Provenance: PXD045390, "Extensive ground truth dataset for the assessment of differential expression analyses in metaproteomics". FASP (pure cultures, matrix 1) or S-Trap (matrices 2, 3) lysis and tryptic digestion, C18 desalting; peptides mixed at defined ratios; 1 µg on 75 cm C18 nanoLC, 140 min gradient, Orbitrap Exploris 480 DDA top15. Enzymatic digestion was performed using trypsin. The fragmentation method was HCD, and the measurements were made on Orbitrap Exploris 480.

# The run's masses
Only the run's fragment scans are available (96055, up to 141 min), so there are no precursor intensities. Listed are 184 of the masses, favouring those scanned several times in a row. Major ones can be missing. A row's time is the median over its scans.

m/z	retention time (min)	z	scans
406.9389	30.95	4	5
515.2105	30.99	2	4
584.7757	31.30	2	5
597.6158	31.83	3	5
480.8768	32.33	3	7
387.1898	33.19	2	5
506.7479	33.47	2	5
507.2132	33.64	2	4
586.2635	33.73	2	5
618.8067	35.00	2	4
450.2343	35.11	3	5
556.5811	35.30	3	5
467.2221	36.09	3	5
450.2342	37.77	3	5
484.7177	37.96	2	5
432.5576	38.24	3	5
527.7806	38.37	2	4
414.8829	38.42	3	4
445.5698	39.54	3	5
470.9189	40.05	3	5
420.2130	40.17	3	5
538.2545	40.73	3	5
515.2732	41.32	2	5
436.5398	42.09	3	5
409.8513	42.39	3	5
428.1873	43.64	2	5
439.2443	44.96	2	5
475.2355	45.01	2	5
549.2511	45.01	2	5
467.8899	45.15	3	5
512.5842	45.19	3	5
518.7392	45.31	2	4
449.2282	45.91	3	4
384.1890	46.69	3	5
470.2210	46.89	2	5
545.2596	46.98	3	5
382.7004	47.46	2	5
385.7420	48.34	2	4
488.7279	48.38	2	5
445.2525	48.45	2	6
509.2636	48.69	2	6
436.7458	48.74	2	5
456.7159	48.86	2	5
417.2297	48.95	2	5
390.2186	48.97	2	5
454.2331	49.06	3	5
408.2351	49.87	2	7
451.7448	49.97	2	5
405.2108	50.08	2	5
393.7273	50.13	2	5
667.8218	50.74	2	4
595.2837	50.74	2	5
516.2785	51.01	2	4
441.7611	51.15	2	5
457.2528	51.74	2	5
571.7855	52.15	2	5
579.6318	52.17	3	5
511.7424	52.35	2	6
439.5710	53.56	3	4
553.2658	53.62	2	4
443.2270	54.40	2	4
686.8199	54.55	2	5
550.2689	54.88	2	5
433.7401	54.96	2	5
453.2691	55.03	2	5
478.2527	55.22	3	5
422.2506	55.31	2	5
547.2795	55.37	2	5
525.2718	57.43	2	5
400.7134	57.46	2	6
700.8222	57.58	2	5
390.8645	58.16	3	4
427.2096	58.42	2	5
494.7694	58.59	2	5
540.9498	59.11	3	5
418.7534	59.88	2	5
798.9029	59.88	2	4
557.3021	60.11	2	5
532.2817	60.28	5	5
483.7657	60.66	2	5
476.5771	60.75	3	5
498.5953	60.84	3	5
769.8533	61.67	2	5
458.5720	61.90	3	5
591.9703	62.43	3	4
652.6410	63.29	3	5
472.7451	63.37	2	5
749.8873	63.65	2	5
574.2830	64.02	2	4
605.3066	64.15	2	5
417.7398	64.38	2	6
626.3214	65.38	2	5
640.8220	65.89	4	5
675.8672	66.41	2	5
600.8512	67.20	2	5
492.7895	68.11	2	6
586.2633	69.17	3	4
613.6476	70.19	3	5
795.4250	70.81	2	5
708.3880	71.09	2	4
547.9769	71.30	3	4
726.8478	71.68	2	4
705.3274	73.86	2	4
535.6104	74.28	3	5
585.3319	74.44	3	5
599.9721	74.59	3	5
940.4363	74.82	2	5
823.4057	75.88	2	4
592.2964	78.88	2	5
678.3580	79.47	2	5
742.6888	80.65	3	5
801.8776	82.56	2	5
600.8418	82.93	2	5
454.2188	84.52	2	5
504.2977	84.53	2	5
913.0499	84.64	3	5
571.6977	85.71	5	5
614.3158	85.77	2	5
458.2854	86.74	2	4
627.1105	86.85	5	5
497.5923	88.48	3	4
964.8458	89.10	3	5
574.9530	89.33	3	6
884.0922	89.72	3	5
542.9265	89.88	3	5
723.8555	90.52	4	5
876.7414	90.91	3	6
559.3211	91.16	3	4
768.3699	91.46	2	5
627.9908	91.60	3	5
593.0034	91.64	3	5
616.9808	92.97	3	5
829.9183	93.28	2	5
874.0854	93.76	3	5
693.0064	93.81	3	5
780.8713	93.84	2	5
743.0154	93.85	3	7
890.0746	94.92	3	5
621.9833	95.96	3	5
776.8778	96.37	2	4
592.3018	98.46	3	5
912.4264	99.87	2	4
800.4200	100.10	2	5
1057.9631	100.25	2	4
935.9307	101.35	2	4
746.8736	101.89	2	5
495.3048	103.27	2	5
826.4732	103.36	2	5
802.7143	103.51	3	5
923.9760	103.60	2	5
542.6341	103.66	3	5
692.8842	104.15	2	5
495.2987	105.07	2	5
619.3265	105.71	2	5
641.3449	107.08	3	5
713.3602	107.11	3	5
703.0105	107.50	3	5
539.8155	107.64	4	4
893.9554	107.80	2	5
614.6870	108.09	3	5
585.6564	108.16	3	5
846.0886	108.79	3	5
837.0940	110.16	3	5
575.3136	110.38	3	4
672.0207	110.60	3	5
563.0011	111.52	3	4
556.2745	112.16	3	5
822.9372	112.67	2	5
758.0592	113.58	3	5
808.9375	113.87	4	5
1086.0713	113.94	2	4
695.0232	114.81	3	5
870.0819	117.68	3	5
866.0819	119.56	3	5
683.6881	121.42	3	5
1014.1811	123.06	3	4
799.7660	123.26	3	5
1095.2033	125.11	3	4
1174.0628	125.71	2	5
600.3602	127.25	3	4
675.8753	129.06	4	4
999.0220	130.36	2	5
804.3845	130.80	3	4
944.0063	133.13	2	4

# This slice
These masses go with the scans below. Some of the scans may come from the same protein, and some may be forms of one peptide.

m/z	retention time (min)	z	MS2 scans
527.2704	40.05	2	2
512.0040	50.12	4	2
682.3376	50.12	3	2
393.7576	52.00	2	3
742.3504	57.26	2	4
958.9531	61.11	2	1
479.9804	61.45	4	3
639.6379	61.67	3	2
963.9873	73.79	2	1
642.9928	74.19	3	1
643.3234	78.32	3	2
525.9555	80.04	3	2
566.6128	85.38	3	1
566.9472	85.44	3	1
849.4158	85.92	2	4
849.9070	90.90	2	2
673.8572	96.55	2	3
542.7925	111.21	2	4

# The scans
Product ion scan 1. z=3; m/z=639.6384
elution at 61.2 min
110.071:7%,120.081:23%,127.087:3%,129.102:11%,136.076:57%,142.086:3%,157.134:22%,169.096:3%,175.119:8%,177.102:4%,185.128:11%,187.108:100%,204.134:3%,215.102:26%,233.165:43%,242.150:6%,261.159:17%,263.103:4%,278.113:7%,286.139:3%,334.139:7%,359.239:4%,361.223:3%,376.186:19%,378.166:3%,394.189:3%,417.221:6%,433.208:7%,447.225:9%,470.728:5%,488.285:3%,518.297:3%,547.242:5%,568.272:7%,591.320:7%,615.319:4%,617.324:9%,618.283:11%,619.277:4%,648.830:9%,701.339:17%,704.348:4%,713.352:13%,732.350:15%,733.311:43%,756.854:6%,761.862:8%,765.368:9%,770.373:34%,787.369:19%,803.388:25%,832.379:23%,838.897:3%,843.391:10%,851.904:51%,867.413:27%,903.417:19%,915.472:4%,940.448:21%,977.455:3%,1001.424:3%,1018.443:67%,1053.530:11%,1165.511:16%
Suggested sequence: DVYNEDKLHADEEALR
Reliability: 0.99
Peak identities: 110.071 imm. H; 136.076 imm. Y; 157.134 internal AL-28; 175.119 y1; 185.128 internal AL; 187.108 a2; 215.102 b2; 278.113 internal YN; 359.239 y3; 378.166 b3; 470.728 y8^2+; 488.285 y4; 568.272 y14^3+; 591.320 y10^2+; 617.324 y5; 648.830 y11^2+; 704.348 y12-18^2+; 713.352 y12^2+; 732.350 y6; 761.862 y13-17^2+; 770.373 y13^2+; 803.388 y7; 843.391 y14-17^2+; 851.904 y14^2+; 940.448 y8; 977.455 b8; 1053.530 y9
Probably co-isolated: IFDAVDANNDGK (2+, m/z 639.80): 204.134 y2; 261.159 b2; 376.186 b3; 447.225 b4; 618.283 y6; 733.311 y7; 832.379 y8; 903.417 y9; 1018.443 y10; 1165.511 y11

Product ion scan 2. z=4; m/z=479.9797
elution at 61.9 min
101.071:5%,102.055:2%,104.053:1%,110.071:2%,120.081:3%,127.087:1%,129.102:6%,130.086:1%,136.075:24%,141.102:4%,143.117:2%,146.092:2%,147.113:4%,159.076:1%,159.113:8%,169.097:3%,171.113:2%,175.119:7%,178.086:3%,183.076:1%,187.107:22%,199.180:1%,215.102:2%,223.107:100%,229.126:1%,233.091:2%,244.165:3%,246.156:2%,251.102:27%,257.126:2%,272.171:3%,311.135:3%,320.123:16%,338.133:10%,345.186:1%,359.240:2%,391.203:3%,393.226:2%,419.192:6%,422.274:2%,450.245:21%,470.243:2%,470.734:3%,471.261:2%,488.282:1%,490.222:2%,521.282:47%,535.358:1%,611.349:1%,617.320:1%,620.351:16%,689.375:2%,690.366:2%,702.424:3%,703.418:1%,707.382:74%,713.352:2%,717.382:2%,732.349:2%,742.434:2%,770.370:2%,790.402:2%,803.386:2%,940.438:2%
Same neutral mass as scan 1, at another charge. The peaks in common include that scan's y4, y5, y6, y7, y8, y8^2+, y12^2+ and y13^2+.
Suggested sequence: DVYNEDKLHADEEALR
Reliability: 0.98
Peak identities: 102.055 imm. E; 110.071 imm. H; 136.075 imm. Y; 175.119 y1; 187.107 a2; 215.102 b2; 359.240 y3; 470.734 y8^2+; 471.261 y4-17; 488.282 y4; 617.320 y5; 713.352 y12^2+; 732.349 y6; 770.370 y13^2+; 803.386 y7; 940.438 y8
Probably co-isolated: SYSVAGFAR (2+, m/z 479.24): 246.156 y2; 251.102 b2; 338.133 b3; 393.226 y3; 450.245 y4; 521.282 y5; 620.351 y6; 707.382 y7

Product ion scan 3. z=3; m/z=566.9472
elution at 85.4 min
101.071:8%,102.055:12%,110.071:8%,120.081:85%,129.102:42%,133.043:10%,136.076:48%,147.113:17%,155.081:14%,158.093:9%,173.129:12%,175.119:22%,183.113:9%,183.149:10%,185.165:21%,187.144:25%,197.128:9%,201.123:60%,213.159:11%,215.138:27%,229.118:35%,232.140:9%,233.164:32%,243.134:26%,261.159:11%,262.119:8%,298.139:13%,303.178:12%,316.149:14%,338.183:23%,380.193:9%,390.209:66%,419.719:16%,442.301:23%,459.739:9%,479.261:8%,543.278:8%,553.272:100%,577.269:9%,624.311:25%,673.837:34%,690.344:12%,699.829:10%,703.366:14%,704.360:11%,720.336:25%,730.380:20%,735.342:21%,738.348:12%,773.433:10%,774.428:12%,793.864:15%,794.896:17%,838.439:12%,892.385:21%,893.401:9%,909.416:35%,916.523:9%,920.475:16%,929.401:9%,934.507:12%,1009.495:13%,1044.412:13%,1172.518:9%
Suggested sequence: IDSINFVGNNAYSAGR isolated at M+1
Reliability: 0.99
Peak identities: 120.081 imm. F; 136.076 imm. Y; 158.093 y1-17; 175.119 y1; 201.123 a2; 229.118 b2; 232.140 y2; 262.119 internal NF; 298.139 b3-18; 303.178 y3; 316.149 b3; 390.209 y4; 543.278 b5; 553.272 y5; 624.311 y6; 690.344 b6; 720.336 y7-18; 738.348 y7; 892.385 y9-17; 909.416 y9

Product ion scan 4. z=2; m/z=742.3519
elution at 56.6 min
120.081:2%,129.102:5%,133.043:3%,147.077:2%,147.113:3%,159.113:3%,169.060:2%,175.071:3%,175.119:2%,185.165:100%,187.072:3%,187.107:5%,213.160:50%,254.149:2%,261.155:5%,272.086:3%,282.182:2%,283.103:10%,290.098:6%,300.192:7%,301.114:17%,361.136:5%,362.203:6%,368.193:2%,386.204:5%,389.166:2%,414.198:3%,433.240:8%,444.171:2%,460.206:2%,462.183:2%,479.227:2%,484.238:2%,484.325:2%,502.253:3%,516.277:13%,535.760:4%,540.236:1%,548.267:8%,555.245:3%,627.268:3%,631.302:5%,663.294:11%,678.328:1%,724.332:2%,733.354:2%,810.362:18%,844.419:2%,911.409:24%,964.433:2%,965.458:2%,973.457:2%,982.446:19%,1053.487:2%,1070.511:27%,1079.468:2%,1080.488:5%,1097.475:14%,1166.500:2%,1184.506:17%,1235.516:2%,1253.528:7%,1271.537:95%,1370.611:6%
Suggested sequence: IVSSDATFDDATNK
Reliability: 0.99
Peak identities: 120.081 imm. F; 129.102 y1-18; 147.077 internal SS-28; 147.113 y1; 159.113 internal VS-28; 175.071 internal SS; 185.165 a2; 187.107 internal VS; 213.160 b2; 261.155 y2; 272.086 internal SSD-18; 282.182 b3-18; 290.098 internal SSD; 300.192 b3; 361.136 internal SSDA; 362.203 y3; 389.166 internal VSSD; 433.240 y4; 484.238 b5-18; 502.253 b5; 540.236 y10-18^2+; 548.267 y5; 627.268 y12-18^2+; 663.294 y6; 810.362 y7; 911.409 y8; 964.433 y9-18; 982.446 y9; 1079.468 y10-18; 1097.475 y10; 1166.500 y11-18; 1184.506 y11; 1253.528 y12-18; 1271.537 y12; 1370.611 y13
Probably co-isolated: EGNLPENVDPANSK (2+, m/z 742.36): 187.072 b2; 301.114 b3; 414.198 b4; 516.277 y5; 631.302 y6; 844.419 y8; 973.457 y9; 1070.511 y10

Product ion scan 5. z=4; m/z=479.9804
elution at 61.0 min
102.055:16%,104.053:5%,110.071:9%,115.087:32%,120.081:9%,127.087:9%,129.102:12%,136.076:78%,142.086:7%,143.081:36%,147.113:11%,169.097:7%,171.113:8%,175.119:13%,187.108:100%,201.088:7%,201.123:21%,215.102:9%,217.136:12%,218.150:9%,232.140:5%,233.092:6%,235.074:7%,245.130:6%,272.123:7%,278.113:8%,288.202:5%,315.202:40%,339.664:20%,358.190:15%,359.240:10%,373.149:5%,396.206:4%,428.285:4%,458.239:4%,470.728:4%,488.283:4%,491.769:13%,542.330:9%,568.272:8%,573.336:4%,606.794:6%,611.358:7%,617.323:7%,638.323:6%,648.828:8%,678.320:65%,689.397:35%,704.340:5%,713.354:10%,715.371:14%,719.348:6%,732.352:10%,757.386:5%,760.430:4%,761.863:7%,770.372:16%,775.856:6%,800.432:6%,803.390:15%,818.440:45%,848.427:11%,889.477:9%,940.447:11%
Same neutral mass as scan 1, at another charge and at about the same time. Shared peaks include that scan's y6, y7, y8, y8^2+, y11^2+, y12^2+, y13^2+ and y14^3+.
Suggested sequence: DVYNEDKLHADEEALR
Reliability: 0.99
Peak identities: 102.055 imm. E; 110.071 imm. H; 136.076 imm. Y; 175.119 y1; 187.108 a2; 215.102 b2; 288.202 y2; 359.240 y3; 470.728 y8^2+; 488.283 y4; 568.272 y14^3+; 617.323 y5; 648.828 y11^2+; 704.340 y12-18^2+; 713.354 y12^2+; 732.352 y6; 761.863 y13-17^2+; 770.372 y13^2+; 803.390 y7; 940.447 y8

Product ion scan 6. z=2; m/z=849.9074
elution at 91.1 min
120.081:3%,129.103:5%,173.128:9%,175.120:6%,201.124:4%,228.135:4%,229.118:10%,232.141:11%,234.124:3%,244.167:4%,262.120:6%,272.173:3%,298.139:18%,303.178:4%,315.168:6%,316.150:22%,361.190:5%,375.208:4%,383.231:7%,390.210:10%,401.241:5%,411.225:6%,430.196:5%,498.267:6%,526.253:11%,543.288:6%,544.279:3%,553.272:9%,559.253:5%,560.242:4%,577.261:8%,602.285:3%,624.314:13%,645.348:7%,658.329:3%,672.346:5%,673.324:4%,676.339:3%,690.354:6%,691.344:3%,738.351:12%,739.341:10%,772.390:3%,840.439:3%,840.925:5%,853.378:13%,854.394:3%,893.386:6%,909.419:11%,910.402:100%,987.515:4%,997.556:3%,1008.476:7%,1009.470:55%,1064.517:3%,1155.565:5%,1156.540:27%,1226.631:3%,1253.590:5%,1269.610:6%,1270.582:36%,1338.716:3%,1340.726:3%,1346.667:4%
Suggested sequence: IDSINFVGNN[Deamidated]AYSAGR
Reliability: 0.55
Competing matches: IDSINFVGN[Deamidated]NAYSAGR [0.45]
The peaks do not settle the modification site.
Peak identities (first sequence): 120.081 imm. F; 175.120 y1; 201.124 a2; 228.135 internal IN; 229.118 b2; 232.141 y2; 234.124 internal NF-28; 262.120 internal NF; 298.139 b3-18; 303.178 y3; 315.168 internal SIN; 316.150 b3; 361.190 internal NFV; 390.210 y4; 411.225 b4-18; 430.196 internal DSIN; 526.253 b5-17; 543.288 b5; 553.272 y5; 624.314 y6; 672.346 b6-18; 673.324 b6-17; 690.354 b6; 739.341 y7; 772.390 b7-17; 853.378 y8; 893.386 y9-17; 910.402 y9; 1009.470 y10; 1156.540 y11; 1270.582 y12

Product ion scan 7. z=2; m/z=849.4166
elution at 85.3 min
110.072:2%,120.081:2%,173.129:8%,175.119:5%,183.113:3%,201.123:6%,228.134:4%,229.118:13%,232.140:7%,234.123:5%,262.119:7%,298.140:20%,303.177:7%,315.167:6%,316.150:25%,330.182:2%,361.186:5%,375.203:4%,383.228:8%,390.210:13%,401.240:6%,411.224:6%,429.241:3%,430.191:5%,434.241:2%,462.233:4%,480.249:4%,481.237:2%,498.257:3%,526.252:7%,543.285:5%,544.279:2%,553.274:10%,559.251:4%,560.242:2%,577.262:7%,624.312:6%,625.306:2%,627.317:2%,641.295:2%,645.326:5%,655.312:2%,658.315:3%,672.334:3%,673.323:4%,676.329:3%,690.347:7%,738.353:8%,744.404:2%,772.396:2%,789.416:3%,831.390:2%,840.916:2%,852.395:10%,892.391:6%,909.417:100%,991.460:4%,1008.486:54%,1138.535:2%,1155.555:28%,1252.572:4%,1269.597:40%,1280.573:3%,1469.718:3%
Suggested sequence: IDSINFVGNNAYSAGR
Reliability: 0.99
Peak identities: 120.081 imm. F; 175.119 y1; 201.123 a2; 228.134 internal IN; 229.118 b2; 232.140 y2; 234.123 internal NF-28; 262.119 internal NF; 298.140 b3-18; 303.177 y3; 315.167 internal SIN; 316.150 b3; 361.186 internal NFV; 375.203 internal INF; 390.210 y4; 411.224 b4-18; 430.191 internal DSIN; 462.233 internal SINF; 526.252 b5-17; 553.274 y5; 624.312 y6; 672.334 b6-18; 673.323 b6-17; 690.347 b6; 738.353 y7; 772.396 b7-17; 789.416 b7; 852.395 y8; 892.391 y9-17; 909.417 y9; 991.460 y10-17; 1008.486 y10; 1138.535 y11-17; 1155.555 y11; 1252.572 y12-17; 1269.597 y12; 1469.718 y14

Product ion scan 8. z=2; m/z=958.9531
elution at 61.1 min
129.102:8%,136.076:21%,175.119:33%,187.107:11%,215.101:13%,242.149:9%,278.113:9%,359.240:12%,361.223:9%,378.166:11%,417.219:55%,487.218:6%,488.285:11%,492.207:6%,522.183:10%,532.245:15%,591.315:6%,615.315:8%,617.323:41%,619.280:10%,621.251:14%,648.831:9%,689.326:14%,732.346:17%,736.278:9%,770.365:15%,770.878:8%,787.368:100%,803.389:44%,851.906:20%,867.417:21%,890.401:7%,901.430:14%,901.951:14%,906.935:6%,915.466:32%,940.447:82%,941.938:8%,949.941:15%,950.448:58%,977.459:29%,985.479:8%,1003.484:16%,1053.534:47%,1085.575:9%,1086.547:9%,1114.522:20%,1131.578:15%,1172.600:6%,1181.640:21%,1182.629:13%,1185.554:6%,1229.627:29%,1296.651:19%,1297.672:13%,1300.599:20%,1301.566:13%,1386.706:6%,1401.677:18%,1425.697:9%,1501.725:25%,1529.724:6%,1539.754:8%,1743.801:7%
The same neutral mass as scan 5, at another charge and at about the same time. Shared peaks include scan 5's y3, y4, y5, y6, y7, y8, y11^2+ and y13^2+.
Suggested sequence: DVYNEDKLHADEEALR
Reliability: 0.99
Peak identities: 136.076 imm. Y; 175.119 y1; 187.107 a2; 215.101 b2; 278.113 internal YN; 359.240 y3; 378.166 b3; 487.218 internal NEDK; 488.285 y4; 492.207 b4; 522.183 internal YNED; 591.315 y10^2+; 617.323 y5; 621.251 b5; 648.831 y11^2+; 732.346 y6; 736.278 b6; 770.365 y13^2+; 803.389 y7; 851.906 y14^2+; 901.430 y15^2+; 940.447 y8; 949.941 precursor-18^2+; 950.448 precursor-17^2+; 977.459 b8; 1053.534 y9; 1114.522 b9; 1181.640 y10; 1185.554 b10; 1296.651 y11; 1425.697 y12; 1539.754 y13

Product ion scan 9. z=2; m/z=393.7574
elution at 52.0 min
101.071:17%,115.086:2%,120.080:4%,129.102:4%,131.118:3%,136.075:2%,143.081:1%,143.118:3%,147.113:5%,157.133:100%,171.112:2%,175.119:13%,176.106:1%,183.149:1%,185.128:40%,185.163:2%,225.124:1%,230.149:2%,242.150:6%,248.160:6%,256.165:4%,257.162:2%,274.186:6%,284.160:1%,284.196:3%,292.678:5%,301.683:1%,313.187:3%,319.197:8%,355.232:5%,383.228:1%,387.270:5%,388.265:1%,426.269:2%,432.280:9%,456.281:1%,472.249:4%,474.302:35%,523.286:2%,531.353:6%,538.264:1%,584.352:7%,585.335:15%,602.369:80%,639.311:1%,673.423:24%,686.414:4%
Suggested sequence: LAAVIATK
Reliability: 0.99
Peak identities: 115.086 internal AA-28; 129.102 y1-18; 143.081 internal AA; 143.118 internal AV-28; 147.113 y1; 157.133 a2; 171.112 internal AV; 185.128 b2; 230.149 y2-18; 242.150 internal AAV; 248.160 y2; 256.165 b3; 284.196 internal AVI; 319.197 y3; 355.232 b4; 432.280 y4; 531.353 y5; 673.423 y7

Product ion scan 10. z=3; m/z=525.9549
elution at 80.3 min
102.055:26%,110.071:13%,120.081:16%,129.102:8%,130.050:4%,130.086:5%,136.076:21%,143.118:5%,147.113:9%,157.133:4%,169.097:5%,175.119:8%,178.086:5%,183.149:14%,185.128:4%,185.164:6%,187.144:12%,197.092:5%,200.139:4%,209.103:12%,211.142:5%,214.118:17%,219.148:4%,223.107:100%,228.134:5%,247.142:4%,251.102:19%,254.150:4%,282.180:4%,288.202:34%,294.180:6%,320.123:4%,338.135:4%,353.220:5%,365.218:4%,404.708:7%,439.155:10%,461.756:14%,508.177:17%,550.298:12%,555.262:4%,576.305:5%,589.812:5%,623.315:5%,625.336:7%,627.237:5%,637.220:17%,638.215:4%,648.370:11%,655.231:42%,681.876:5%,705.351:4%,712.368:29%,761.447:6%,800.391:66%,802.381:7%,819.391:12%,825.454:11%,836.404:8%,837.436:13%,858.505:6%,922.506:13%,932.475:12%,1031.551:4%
Suggested sequence: VNLAFVINEGDRTK
Reliability: 0.90
Peak identities: 102.055 imm. E; 120.081 imm. F; 129.102 y1-18; 130.086 y1-17; 147.113 y1; 197.092 b2-17; 214.118 b2; 576.305 y5; 589.812 y10^2+; 625.336 y11^2+; 681.876 y12^2+; 705.351 y6; 802.381 y7-17; 819.391 y7; 932.475 y8; 1031.551 y9
Probably co-isolated: HADDSEPLSM[Oxidation]LAFK (3+, m/z 526.25): 209.103 b2; 294.180 y2; 365.218 y3; 439.155 b4; 655.231 b6; 712.368 y6; 825.454 y7; 922.506 y8

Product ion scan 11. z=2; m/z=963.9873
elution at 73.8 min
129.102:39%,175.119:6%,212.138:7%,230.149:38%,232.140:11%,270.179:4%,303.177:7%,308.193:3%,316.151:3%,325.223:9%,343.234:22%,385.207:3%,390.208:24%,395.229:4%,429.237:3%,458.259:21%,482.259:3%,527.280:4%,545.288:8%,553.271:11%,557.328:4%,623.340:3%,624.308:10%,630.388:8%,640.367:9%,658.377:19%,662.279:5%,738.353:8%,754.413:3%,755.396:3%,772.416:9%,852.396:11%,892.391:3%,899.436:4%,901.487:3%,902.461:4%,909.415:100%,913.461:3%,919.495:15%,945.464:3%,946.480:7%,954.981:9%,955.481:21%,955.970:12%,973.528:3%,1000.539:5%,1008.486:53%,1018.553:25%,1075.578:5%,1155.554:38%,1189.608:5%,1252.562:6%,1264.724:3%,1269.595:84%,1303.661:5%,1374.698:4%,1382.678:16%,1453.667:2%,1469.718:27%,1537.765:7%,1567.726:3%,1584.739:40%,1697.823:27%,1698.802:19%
Against scan 7, this peptide measures about 229.14 Da heavier. The peaks in common include that scan's y6, y7, y8, y9, y10, y11, y12 and y14. Moved by the same mass: scan 7's b2 to 458.259 (b4 here), b3 to 545.288 (b5 here), b6 to 919.495 (b8 here), b7 to 1018.553 (b9 here).
Suggested sequence: TKIDSINFVGNNAYSAGR
Reliability: 0.99
Peak identities: 175.119 y1; 212.138 b2-18; 230.149 b2; 232.140 y2; 303.177 y3; 316.151 internal IDS; 325.223 b3-18; 343.234 b3; 390.208 y4; 429.237 internal IDSI; 458.259 b4; 527.280 b5-18; 545.288 b5; 553.271 y5; 624.308 y6; 640.367 b6-18; 658.377 b6; 738.353 y7; 754.413 b7-18; 755.396 b7-17; 772.416 b7; 852.396 y8; 892.391 y9-17; 902.461 b8-17; 909.415 y9; 913.461 y17^2+; 919.495 b8; 954.981 precursor-18^2+; 955.481 precursor-17^2+; 1000.539 b9-18; 1008.486 y10; 1018.553 b9; 1075.578 b10; 1155.554 y11; 1189.608 b11; 1252.562 y12-17; 1269.595 y12; 1303.661 b12; 1374.698 b13; 1382.678 y13; 1469.718 y14; 1537.765 b14; 1567.726 y15-17; 1584.739 y15; 1697.823 y16

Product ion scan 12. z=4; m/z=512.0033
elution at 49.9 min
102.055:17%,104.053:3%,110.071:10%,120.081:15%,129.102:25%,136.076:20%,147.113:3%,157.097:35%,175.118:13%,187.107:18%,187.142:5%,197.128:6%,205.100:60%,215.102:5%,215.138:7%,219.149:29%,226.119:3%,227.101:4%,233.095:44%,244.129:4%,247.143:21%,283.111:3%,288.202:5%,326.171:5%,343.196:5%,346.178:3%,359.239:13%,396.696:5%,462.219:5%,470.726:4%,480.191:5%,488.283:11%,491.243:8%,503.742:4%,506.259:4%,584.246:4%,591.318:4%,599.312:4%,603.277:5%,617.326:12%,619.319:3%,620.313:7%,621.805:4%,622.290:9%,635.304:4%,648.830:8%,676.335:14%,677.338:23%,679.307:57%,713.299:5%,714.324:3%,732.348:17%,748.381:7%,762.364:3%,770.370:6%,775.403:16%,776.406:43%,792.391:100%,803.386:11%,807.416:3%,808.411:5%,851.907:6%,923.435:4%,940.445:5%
Relative to scan 1, the neutral mass is about 128.09 Da heavier. Shared peaks include scan 1's y6, y7, y8, y8^2+, y10^2+, y11^2+, y13^2+ and y14^2+. Moved by the same mass: that scan's b2 to 343.196 (b3 here), b3 to 506.259 (b4 here).
Suggested sequence: KDVYNEDKLHADEEALR
Reliability: 0.99
Peak identities: 102.055 imm. E; 110.071 imm. H; 136.076 imm. Y; 175.118 y1; 226.119 b2-18; 227.101 b2-17; 244.129 b2; 288.202 y2; 326.171 b3-17; 343.196 b3; 359.239 y3; 470.726 y8^2+; 488.283 y4; 506.259 b4; 591.318 y10^2+; 599.312 y5-18; 603.277 b5-17; 617.326 y5; 621.805 b10^2+; 648.830 y11^2+; 732.348 y6; 770.370 y13^2+; 803.386 y7; 851.907 y14^2+; 940.445 y8
Probably co-isolated: TMLGMSQEK (2+, m/z 512.74): 147.113 y1; 233.095 b2; 346.178 b3; 491.243 y4; 679.307 y6; 792.391 y7; 923.435 y8

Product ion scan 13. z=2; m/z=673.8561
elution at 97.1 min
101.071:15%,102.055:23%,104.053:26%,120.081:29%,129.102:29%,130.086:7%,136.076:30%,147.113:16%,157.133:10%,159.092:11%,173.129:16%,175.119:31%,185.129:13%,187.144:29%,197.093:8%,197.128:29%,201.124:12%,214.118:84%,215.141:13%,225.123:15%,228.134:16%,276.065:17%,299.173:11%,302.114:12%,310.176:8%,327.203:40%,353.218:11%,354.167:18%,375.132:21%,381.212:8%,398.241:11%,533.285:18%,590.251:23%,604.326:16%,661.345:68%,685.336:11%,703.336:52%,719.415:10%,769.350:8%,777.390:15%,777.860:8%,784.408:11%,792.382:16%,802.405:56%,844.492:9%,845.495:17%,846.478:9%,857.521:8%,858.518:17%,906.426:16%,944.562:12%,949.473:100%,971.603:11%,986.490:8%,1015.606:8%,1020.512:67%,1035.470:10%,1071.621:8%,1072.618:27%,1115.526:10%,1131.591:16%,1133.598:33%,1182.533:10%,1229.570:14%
Compared with scan 10, the neutral mass is about 229.15 Da lighter. Recurring here: scan 10's b2. Shifted by that mass: that scan's y7 to 590.251 (y5 here), y8 to 703.336 (y6 here), y9 to 802.405 (y7 here).
Suggested sequence: VNLAFVINEGDR
Reliability: 0.99
Peak identities: 102.055 imm. E; 120.081 imm. F; 157.133 internal LA-28; 175.119 y1; 185.129 internal LA; 197.093 b2-17; 214.118 b2; 228.134 internal NL; 299.173 internal NLA; 310.176 b3-17; 327.203 b3; 381.212 b4-17; 398.241 b4; 590.251 y5; 703.336 y6; 802.405 y7; 949.473 y8; 1020.512 y9; 1133.598 y10

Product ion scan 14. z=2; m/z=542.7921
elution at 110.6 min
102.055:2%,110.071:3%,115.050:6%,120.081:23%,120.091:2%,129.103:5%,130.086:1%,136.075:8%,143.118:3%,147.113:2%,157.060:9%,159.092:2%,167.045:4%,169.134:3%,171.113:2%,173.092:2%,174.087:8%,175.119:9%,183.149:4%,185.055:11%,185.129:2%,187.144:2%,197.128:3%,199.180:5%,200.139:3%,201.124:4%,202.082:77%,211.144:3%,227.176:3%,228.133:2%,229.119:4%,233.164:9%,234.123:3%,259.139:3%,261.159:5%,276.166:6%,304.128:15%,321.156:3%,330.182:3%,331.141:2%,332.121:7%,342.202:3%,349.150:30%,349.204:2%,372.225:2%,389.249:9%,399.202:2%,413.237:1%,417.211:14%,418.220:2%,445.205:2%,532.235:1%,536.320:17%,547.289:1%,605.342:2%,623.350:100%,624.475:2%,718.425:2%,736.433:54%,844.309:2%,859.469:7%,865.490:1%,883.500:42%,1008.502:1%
Suggested sequence: SNFLSFLTR
Reliability: 0.99
Peak identities: 120.081 imm. F; 174.087 a2; 175.119 y1; 185.055 b2-17; 201.124 internal LS; 202.082 b2; 233.164 internal FL-28; 259.139 y2-17; 261.159 internal FL; 276.166 y2; 321.156 a3; 331.141 b3-18; 332.121 b3-17; 349.150 b3; 372.225 y3-17; 389.249 y3; 445.205 b4-17; 532.235 b5-17; 536.320 y4; 605.342 y5-18; 623.350 y5; 718.425 y6-18; 736.433 y6; 865.490 y7-18; 883.500 y7

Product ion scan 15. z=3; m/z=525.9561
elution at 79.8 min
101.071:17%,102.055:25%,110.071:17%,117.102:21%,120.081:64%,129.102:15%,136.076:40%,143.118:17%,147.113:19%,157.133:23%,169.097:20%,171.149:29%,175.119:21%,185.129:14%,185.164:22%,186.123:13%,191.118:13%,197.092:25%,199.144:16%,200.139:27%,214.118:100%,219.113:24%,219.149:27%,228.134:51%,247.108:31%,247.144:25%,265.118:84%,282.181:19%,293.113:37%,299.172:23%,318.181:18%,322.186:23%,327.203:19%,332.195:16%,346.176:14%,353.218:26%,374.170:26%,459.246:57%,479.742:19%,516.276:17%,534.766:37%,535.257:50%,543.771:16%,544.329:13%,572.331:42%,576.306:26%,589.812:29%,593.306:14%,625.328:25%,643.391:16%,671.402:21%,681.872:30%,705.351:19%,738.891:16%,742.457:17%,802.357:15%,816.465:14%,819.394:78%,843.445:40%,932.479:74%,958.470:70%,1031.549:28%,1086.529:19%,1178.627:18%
The same precursor as scan 10 and at about the same time. The peaks in common include scan 10's y5, y6, y7, y8, y9, y10^2+, y11^2+ and y12^2+.
Suggested sequence: VNLAFVINEGDRTK
Reliability: 0.99
Peak identities: 102.055 imm. E; 120.081 imm. F; 129.102 y1-18; 147.113 y1; 186.123 a2; 197.092 b2-17; 214.118 b2; 299.172 internal NLA; 318.181 internal AFV; 327.203 b3; 332.195 internal LAF; 516.276 y9^2+; 576.306 y5; 589.812 y10^2+; 625.328 y11^2+; 681.872 y12^2+; 705.351 y6; 738.891 y13^2+; 819.394 y7; 932.479 y8; 1031.549 y9; 1178.627 y10

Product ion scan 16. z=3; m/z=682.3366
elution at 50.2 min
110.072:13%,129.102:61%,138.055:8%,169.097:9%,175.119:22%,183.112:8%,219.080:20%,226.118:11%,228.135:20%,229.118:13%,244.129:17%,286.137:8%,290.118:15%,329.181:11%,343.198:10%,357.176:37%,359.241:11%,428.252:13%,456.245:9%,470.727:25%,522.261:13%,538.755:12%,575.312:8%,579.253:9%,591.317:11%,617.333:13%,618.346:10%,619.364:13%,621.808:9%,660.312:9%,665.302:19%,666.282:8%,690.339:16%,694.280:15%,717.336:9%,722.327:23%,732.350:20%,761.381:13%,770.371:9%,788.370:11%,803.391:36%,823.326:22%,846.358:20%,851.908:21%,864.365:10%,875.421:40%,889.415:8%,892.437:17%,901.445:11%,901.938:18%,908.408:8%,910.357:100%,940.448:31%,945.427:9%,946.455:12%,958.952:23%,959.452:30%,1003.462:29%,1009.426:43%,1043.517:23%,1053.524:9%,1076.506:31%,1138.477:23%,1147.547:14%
The same neutral mass as scan 12, in a different charge state and at about the same time. Recurring here: that scan's y5, y6, y7, y8, y8^2+, y10^2+, y13^2+ and y14^2+.
Suggested sequence: KDVYNEDKLHADEEALR
Reliability: 0.99
Peak identities: 110.072 imm. H; 175.119 y1; 226.118 b2-18; 244.129 b2; 343.198 b3; 359.241 y3; 470.727 y8^2+; 591.317 y10^2+; 617.333 y5; 621.808 b10^2+; 732.350 y6; 770.371 y13^2+; 803.391 y7; 846.358 b7-18; 851.908 y14^2+; 864.365 b7; 892.437 y15-18^2+; 901.445 y15^2+; 940.448 y8; 958.952 y16^2+; 959.452 y16^2+ isotope; 1053.524 y9
Probably co-isolated: NREIM[Oxidation]GATNPANADEGTIR (3+, m/z 682.66): 575.312 y5; 660.312 b5; 690.339 y6; 717.336 b6; 761.381 y7; 788.370 b7; 875.421 y8; 889.415 b8; 946.455 y9; 1003.462 b9; 1043.517 y10

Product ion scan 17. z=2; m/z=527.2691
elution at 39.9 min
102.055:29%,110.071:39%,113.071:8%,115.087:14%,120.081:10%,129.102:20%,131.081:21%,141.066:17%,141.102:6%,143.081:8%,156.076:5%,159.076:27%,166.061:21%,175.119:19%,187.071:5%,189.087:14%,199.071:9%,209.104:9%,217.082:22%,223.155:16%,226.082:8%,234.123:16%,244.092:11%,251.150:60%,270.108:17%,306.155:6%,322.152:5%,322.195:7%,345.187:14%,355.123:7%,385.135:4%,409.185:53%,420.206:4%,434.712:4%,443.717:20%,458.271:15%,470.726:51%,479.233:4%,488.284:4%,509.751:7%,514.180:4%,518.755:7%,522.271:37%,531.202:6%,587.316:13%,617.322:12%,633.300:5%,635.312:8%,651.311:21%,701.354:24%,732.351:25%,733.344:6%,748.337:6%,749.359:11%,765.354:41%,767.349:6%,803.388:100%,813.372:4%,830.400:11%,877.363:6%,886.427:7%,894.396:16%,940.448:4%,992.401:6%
Compared with scan 2, the neutral mass is about 863.37 Da lighter. The peaks in common include scan 2's y1, y4, y5, y6, y7, y8 and y8^2+.
Suggested sequence: LHADEEALR
Reliability: 0.99
Peak identities: 102.055 imm. E; 110.071 imm. H; 175.119 y1; 223.155 a2; 251.150 b2; 470.726 y8^2+; 488.284 y4; 518.755 precursor-17^2+; 617.322 y5; 732.351 y6; 803.388 y7; 940.448 y8
Probably co-isolated: ASENELSM[Oxidation]R (2+, m/z 526.74): 159.076 b2; 322.152 y2; 409.185 y3; 522.271 y4; 531.202 b5; 651.311 y5; 765.354 y6; 894.396 y7

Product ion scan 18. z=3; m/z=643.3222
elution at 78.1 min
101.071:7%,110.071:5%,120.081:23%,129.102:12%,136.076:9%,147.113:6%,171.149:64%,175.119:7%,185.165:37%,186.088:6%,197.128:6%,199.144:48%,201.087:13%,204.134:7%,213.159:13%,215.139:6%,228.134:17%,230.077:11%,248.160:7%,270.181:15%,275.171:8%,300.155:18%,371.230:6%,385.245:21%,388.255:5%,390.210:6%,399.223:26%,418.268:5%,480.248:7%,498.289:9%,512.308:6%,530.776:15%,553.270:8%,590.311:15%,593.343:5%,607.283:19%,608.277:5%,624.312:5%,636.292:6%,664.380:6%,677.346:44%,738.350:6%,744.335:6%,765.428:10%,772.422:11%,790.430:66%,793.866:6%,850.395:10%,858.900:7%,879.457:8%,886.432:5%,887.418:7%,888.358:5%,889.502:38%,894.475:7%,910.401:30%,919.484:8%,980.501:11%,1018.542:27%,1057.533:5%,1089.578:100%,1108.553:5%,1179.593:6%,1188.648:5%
Compared with scan 11, the neutral mass is about 0.98 Da heavier. Shared peaks include that scan's b7, b8, b9, y1, y4, y5, y6 and y7. Moved by the same mass: that scan's y9 to 910.401.
Suggested sequence: TKIDSINFVGN[Deamidated]NAYSAGR
Reliability: 0.80
Competing matches: TKIDSINFVGNN[Deamidated]AYSAGR [0.10]; other [0.10]
The peaks do not settle the modification site.
Peak identities (first sequence): 120.081 imm. F; 136.076 imm. Y; 175.119 y1; 390.210 y4; 553.270 y5; 607.283 y6-17; 624.312 y6; 738.350 y7; 772.422 b7; 910.401 y9; 919.484 b8; 1018.542 b9

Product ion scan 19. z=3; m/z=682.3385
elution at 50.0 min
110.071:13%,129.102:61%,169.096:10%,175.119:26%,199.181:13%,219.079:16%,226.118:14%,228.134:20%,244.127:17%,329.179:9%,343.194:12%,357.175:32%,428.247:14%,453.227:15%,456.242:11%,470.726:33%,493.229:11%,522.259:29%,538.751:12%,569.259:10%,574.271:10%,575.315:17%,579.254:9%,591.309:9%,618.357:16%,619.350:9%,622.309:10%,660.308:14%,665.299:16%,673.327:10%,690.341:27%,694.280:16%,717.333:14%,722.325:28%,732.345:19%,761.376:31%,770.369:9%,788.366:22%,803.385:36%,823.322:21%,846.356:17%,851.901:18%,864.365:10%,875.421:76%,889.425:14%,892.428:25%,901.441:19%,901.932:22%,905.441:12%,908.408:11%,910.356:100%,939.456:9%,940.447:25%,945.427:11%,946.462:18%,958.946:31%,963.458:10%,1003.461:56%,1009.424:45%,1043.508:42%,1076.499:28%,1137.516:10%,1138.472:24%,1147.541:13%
The same precursor as scan 16 and at about the same time. Shared peaks include scan 16's y7, y8, y8^2+, y10^2+, y13^2+, y14^2+, y15^2+ and y16^2+.
Suggested sequence: KDVYNEDKLHADEEALR
Reliability: 0.99
Peak identities: 110.071 imm. H; 175.119 y1; 226.118 b2-18; 244.127 b2; 343.194 b3; 470.726 y8^2+; 591.309 y10^2+; 732.345 y6; 761.376 y13-18^2+; 770.369 y13^2+; 803.385 y7; 846.356 b7-18; 851.901 y14^2+; 864.365 b7; 892.428 y15-18^2+; 901.441 y15^2+; 940.447 y8; 958.946 y16^2+
Probably co-isolated: NREIM[Oxidation]GATNPANADEGTIR (3+, m/z 682.66): 575.315 y5; 660.308 b5; 690.341 y6; 717.333 b6; 788.366 b7; 875.421 y8; 1003.461 b9; 1043.508 y10

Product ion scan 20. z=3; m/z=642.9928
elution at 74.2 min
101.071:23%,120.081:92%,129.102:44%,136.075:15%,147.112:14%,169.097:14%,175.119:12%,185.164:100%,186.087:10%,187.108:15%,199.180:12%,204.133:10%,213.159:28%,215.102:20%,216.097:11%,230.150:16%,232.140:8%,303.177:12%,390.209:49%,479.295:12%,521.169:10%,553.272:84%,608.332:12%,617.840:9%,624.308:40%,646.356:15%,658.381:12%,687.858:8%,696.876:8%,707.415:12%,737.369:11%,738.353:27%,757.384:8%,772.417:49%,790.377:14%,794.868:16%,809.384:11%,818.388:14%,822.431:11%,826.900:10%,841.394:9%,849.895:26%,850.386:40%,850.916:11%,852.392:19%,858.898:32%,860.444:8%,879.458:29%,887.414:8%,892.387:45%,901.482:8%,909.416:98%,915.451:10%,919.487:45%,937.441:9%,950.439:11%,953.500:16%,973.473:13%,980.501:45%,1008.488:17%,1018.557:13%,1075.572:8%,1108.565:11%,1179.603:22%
Same neutral mass as scan 11, in a different charge state and at about the same time. The peaks in common include that scan's y3, y4, y5, y6, y7, y8, y9 and y10.
Suggested sequence: TKIDSINFVGNNAYSAGR
Reliability: 0.99
Peak identities: 120.081 imm. F; 136.075 imm. Y; 175.119 y1; 186.087 internal NA; 216.097 internal SAG; 230.150 b2; 232.140 y2; 303.177 y3; 390.209 y4; 553.272 y5; 624.308 y6; 658.381 b6; 687.858 b13^2+; 738.353 y7; 772.417 b7; 852.392 y8; 892.387 y9-17; 901.482 b8-18; 909.416 y9; 919.487 b8; 1008.488 y10; 1018.557 b9; 1075.572 b10
Probably co-isolated: VIQDFM[Oxidation]AQTGDVEFGKK (3+, m/z 643.65): 147.112 y1; 213.159 b2; 479.295 y4; 822.431 y7; 879.458 y8; 980.501 y9; 1108.565 y10; 1179.603 y11

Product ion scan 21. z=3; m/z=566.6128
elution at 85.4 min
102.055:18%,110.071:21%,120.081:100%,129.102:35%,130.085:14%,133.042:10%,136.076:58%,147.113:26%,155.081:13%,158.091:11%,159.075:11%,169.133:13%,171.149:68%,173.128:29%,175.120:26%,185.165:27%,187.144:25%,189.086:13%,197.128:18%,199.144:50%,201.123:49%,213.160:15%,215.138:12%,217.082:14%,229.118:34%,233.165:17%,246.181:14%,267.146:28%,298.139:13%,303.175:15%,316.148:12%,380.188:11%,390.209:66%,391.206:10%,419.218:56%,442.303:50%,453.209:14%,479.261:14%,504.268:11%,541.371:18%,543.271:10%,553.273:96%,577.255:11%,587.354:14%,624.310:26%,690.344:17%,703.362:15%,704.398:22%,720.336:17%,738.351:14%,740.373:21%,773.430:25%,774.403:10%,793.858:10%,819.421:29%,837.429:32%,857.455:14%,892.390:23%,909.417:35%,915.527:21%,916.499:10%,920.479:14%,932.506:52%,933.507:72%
The same neutral mass as scan 7, at another charge and at about the same time. Shared peaks include scan 7's b6, y1, y3, y4, y5, y6, y7 and y9.
Suggested sequence: IDSINFVGNNAYSAGR
Reliability: 0.99
Peak identities: 120.081 imm. F; 136.076 imm. Y; 158.091 y1-17; 175.120 y1; 201.123 a2; 229.118 b2; 298.139 b3-18; 303.175 y3; 316.148 b3; 390.209 y4; 543.271 b5; 553.273 y5; 624.310 y6; 690.344 b6; 720.336 y7-18; 738.351 y7; 892.390 y9-17; 909.417 y9

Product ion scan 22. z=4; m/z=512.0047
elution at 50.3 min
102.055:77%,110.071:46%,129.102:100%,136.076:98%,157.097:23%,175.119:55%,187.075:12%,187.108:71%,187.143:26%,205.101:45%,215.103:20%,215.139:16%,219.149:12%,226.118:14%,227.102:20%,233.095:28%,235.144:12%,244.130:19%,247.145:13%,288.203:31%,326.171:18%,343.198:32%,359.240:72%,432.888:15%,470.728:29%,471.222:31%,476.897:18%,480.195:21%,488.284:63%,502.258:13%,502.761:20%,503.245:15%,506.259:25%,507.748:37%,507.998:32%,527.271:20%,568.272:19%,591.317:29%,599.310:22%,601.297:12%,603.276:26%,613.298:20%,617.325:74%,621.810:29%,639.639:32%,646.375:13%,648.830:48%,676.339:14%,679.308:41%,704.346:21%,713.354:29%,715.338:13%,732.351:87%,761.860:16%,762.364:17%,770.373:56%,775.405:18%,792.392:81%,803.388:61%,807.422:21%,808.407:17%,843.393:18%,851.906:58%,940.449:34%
The same neutral mass as scan 16, at another charge and at about the same time. Recurring here: that scan's y5, y6, y7, y8, y8^2+, y10^2+, y13^2+ and y14^2+.
Suggested sequence: KDVYNEDKLHADEEALR
Reliability: 0.99
Peak identities: 102.055 imm. E; 110.071 imm. H; 136.076 imm. Y; 175.119 y1; 187.108 internal DV-28; 215.103 internal DV; 226.118 b2-18; 227.102 b2-17; 244.130 b2; 288.203 y2; 326.171 b3-17; 343.198 b3; 359.240 y3; 432.888 y11^3+; 470.728 y8^2+; 476.897 b12^3+; 488.284 y4; 506.259 b4; 507.748 precursor-17^4+; 507.998 precursor-17^4+ isotope; 527.271 y9^2+; 568.272 y14^3+; 591.317 y10^2+; 599.310 y5-18; 601.297 y15^3+; 603.276 b5-17; 613.298 b10-17^2+; 617.325 y5; 621.810 b10^2+; 639.639 y16^3+; 648.830 y11^2+; 704.346 y12-18^2+; 713.354 y12^2+; 732.351 y6; 761.860 y13-17^2+; 762.364 y13-17^2+ isotope; 770.373 y13^2+; 803.388 y7; 843.393 y14-17^2+; 851.906 y14^2+; 940.449 y8

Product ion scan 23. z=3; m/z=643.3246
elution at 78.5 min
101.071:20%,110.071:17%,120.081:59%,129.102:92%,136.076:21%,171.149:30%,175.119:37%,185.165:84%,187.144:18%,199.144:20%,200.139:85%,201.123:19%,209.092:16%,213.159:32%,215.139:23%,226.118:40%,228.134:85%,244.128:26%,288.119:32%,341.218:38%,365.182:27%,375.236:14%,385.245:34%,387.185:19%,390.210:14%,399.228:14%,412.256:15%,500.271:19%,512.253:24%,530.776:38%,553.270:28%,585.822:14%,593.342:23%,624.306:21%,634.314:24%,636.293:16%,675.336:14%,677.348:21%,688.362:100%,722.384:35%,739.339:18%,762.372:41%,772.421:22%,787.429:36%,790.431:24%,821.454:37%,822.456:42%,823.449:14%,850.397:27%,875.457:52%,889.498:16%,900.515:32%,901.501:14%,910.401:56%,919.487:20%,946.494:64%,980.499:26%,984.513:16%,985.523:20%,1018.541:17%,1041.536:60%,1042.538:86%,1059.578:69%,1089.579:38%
Relative to scan 11, the neutral mass is about 0.99 Da heavier. Shared peaks include scan 11's b7, b8, b9, y1, y4, y5 and y6. Moved by the same mass: scan 11's y7 to 739.339, y9 to 910.401.
Suggested sequence: TKIDSINFVGNN[Deamidated]AYSAGR
Reliability: 0.85
Competing matches: other [0.15]
Peak identities: 120.081 imm. F; 136.076 imm. Y; 175.119 y1; 390.210 y4; 553.270 y5; 624.306 y6; 739.339 y7; 772.421 b7; 910.401 y9; 919.487 b8; 1018.541 b9

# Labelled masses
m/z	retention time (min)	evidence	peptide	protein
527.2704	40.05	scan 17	LHADEEALR	bamA
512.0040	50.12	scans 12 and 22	KDVYNEDKLHADEEALR	bamA
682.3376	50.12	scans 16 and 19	KDVYNEDKLHADEEALR	bamA
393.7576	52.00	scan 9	LAAVIATK	bamA
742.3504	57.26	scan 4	IVSSDATFDDATNK	bamA
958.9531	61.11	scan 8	DVYNEDKLHADEEALR	bamA
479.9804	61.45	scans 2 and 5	DVYNEDKLHADEEALR	bamA
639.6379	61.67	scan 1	DVYNEDKLHADEEALR	bamA
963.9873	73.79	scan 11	TKIDSINFVGNNAYSAGR	bamA
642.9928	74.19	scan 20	TKIDSINFVGNNAYSAGR	bamA
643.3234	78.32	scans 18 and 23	TKIDSINFVGNN[Deamidated]AYSAGR	bamA
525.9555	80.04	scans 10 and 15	VNLAFVINEGDRTK	bamA
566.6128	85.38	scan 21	IDSINFVGNNAYSAGR	bamA
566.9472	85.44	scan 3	IDSINFVGNNAYSAGR isolated at M+1	bamA
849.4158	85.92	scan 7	IDSINFVGNNAYSAGR	bamA
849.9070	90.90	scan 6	IDSINFVGNN[Deamidated]AYSAGR (site uncertain)	bamA
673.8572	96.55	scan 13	VNLAFVINEGDR	bamA
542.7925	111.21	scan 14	SNFLSFLTR	bamA

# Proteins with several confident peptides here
- Scans 1, 2, 3, 4, 5, 6, 7, 8, 9, 10, 11, 12, 13, 14, 15, 16, 17, 18, 19, 20, 21, 22 and 23: 10 peptides of Outer membrane protein assembly factor BamA (bamA, Q1MH47, Rhizobium johnstonii). These scans cover residues 178-215, 217-242 and 255-268 of its 780 residues.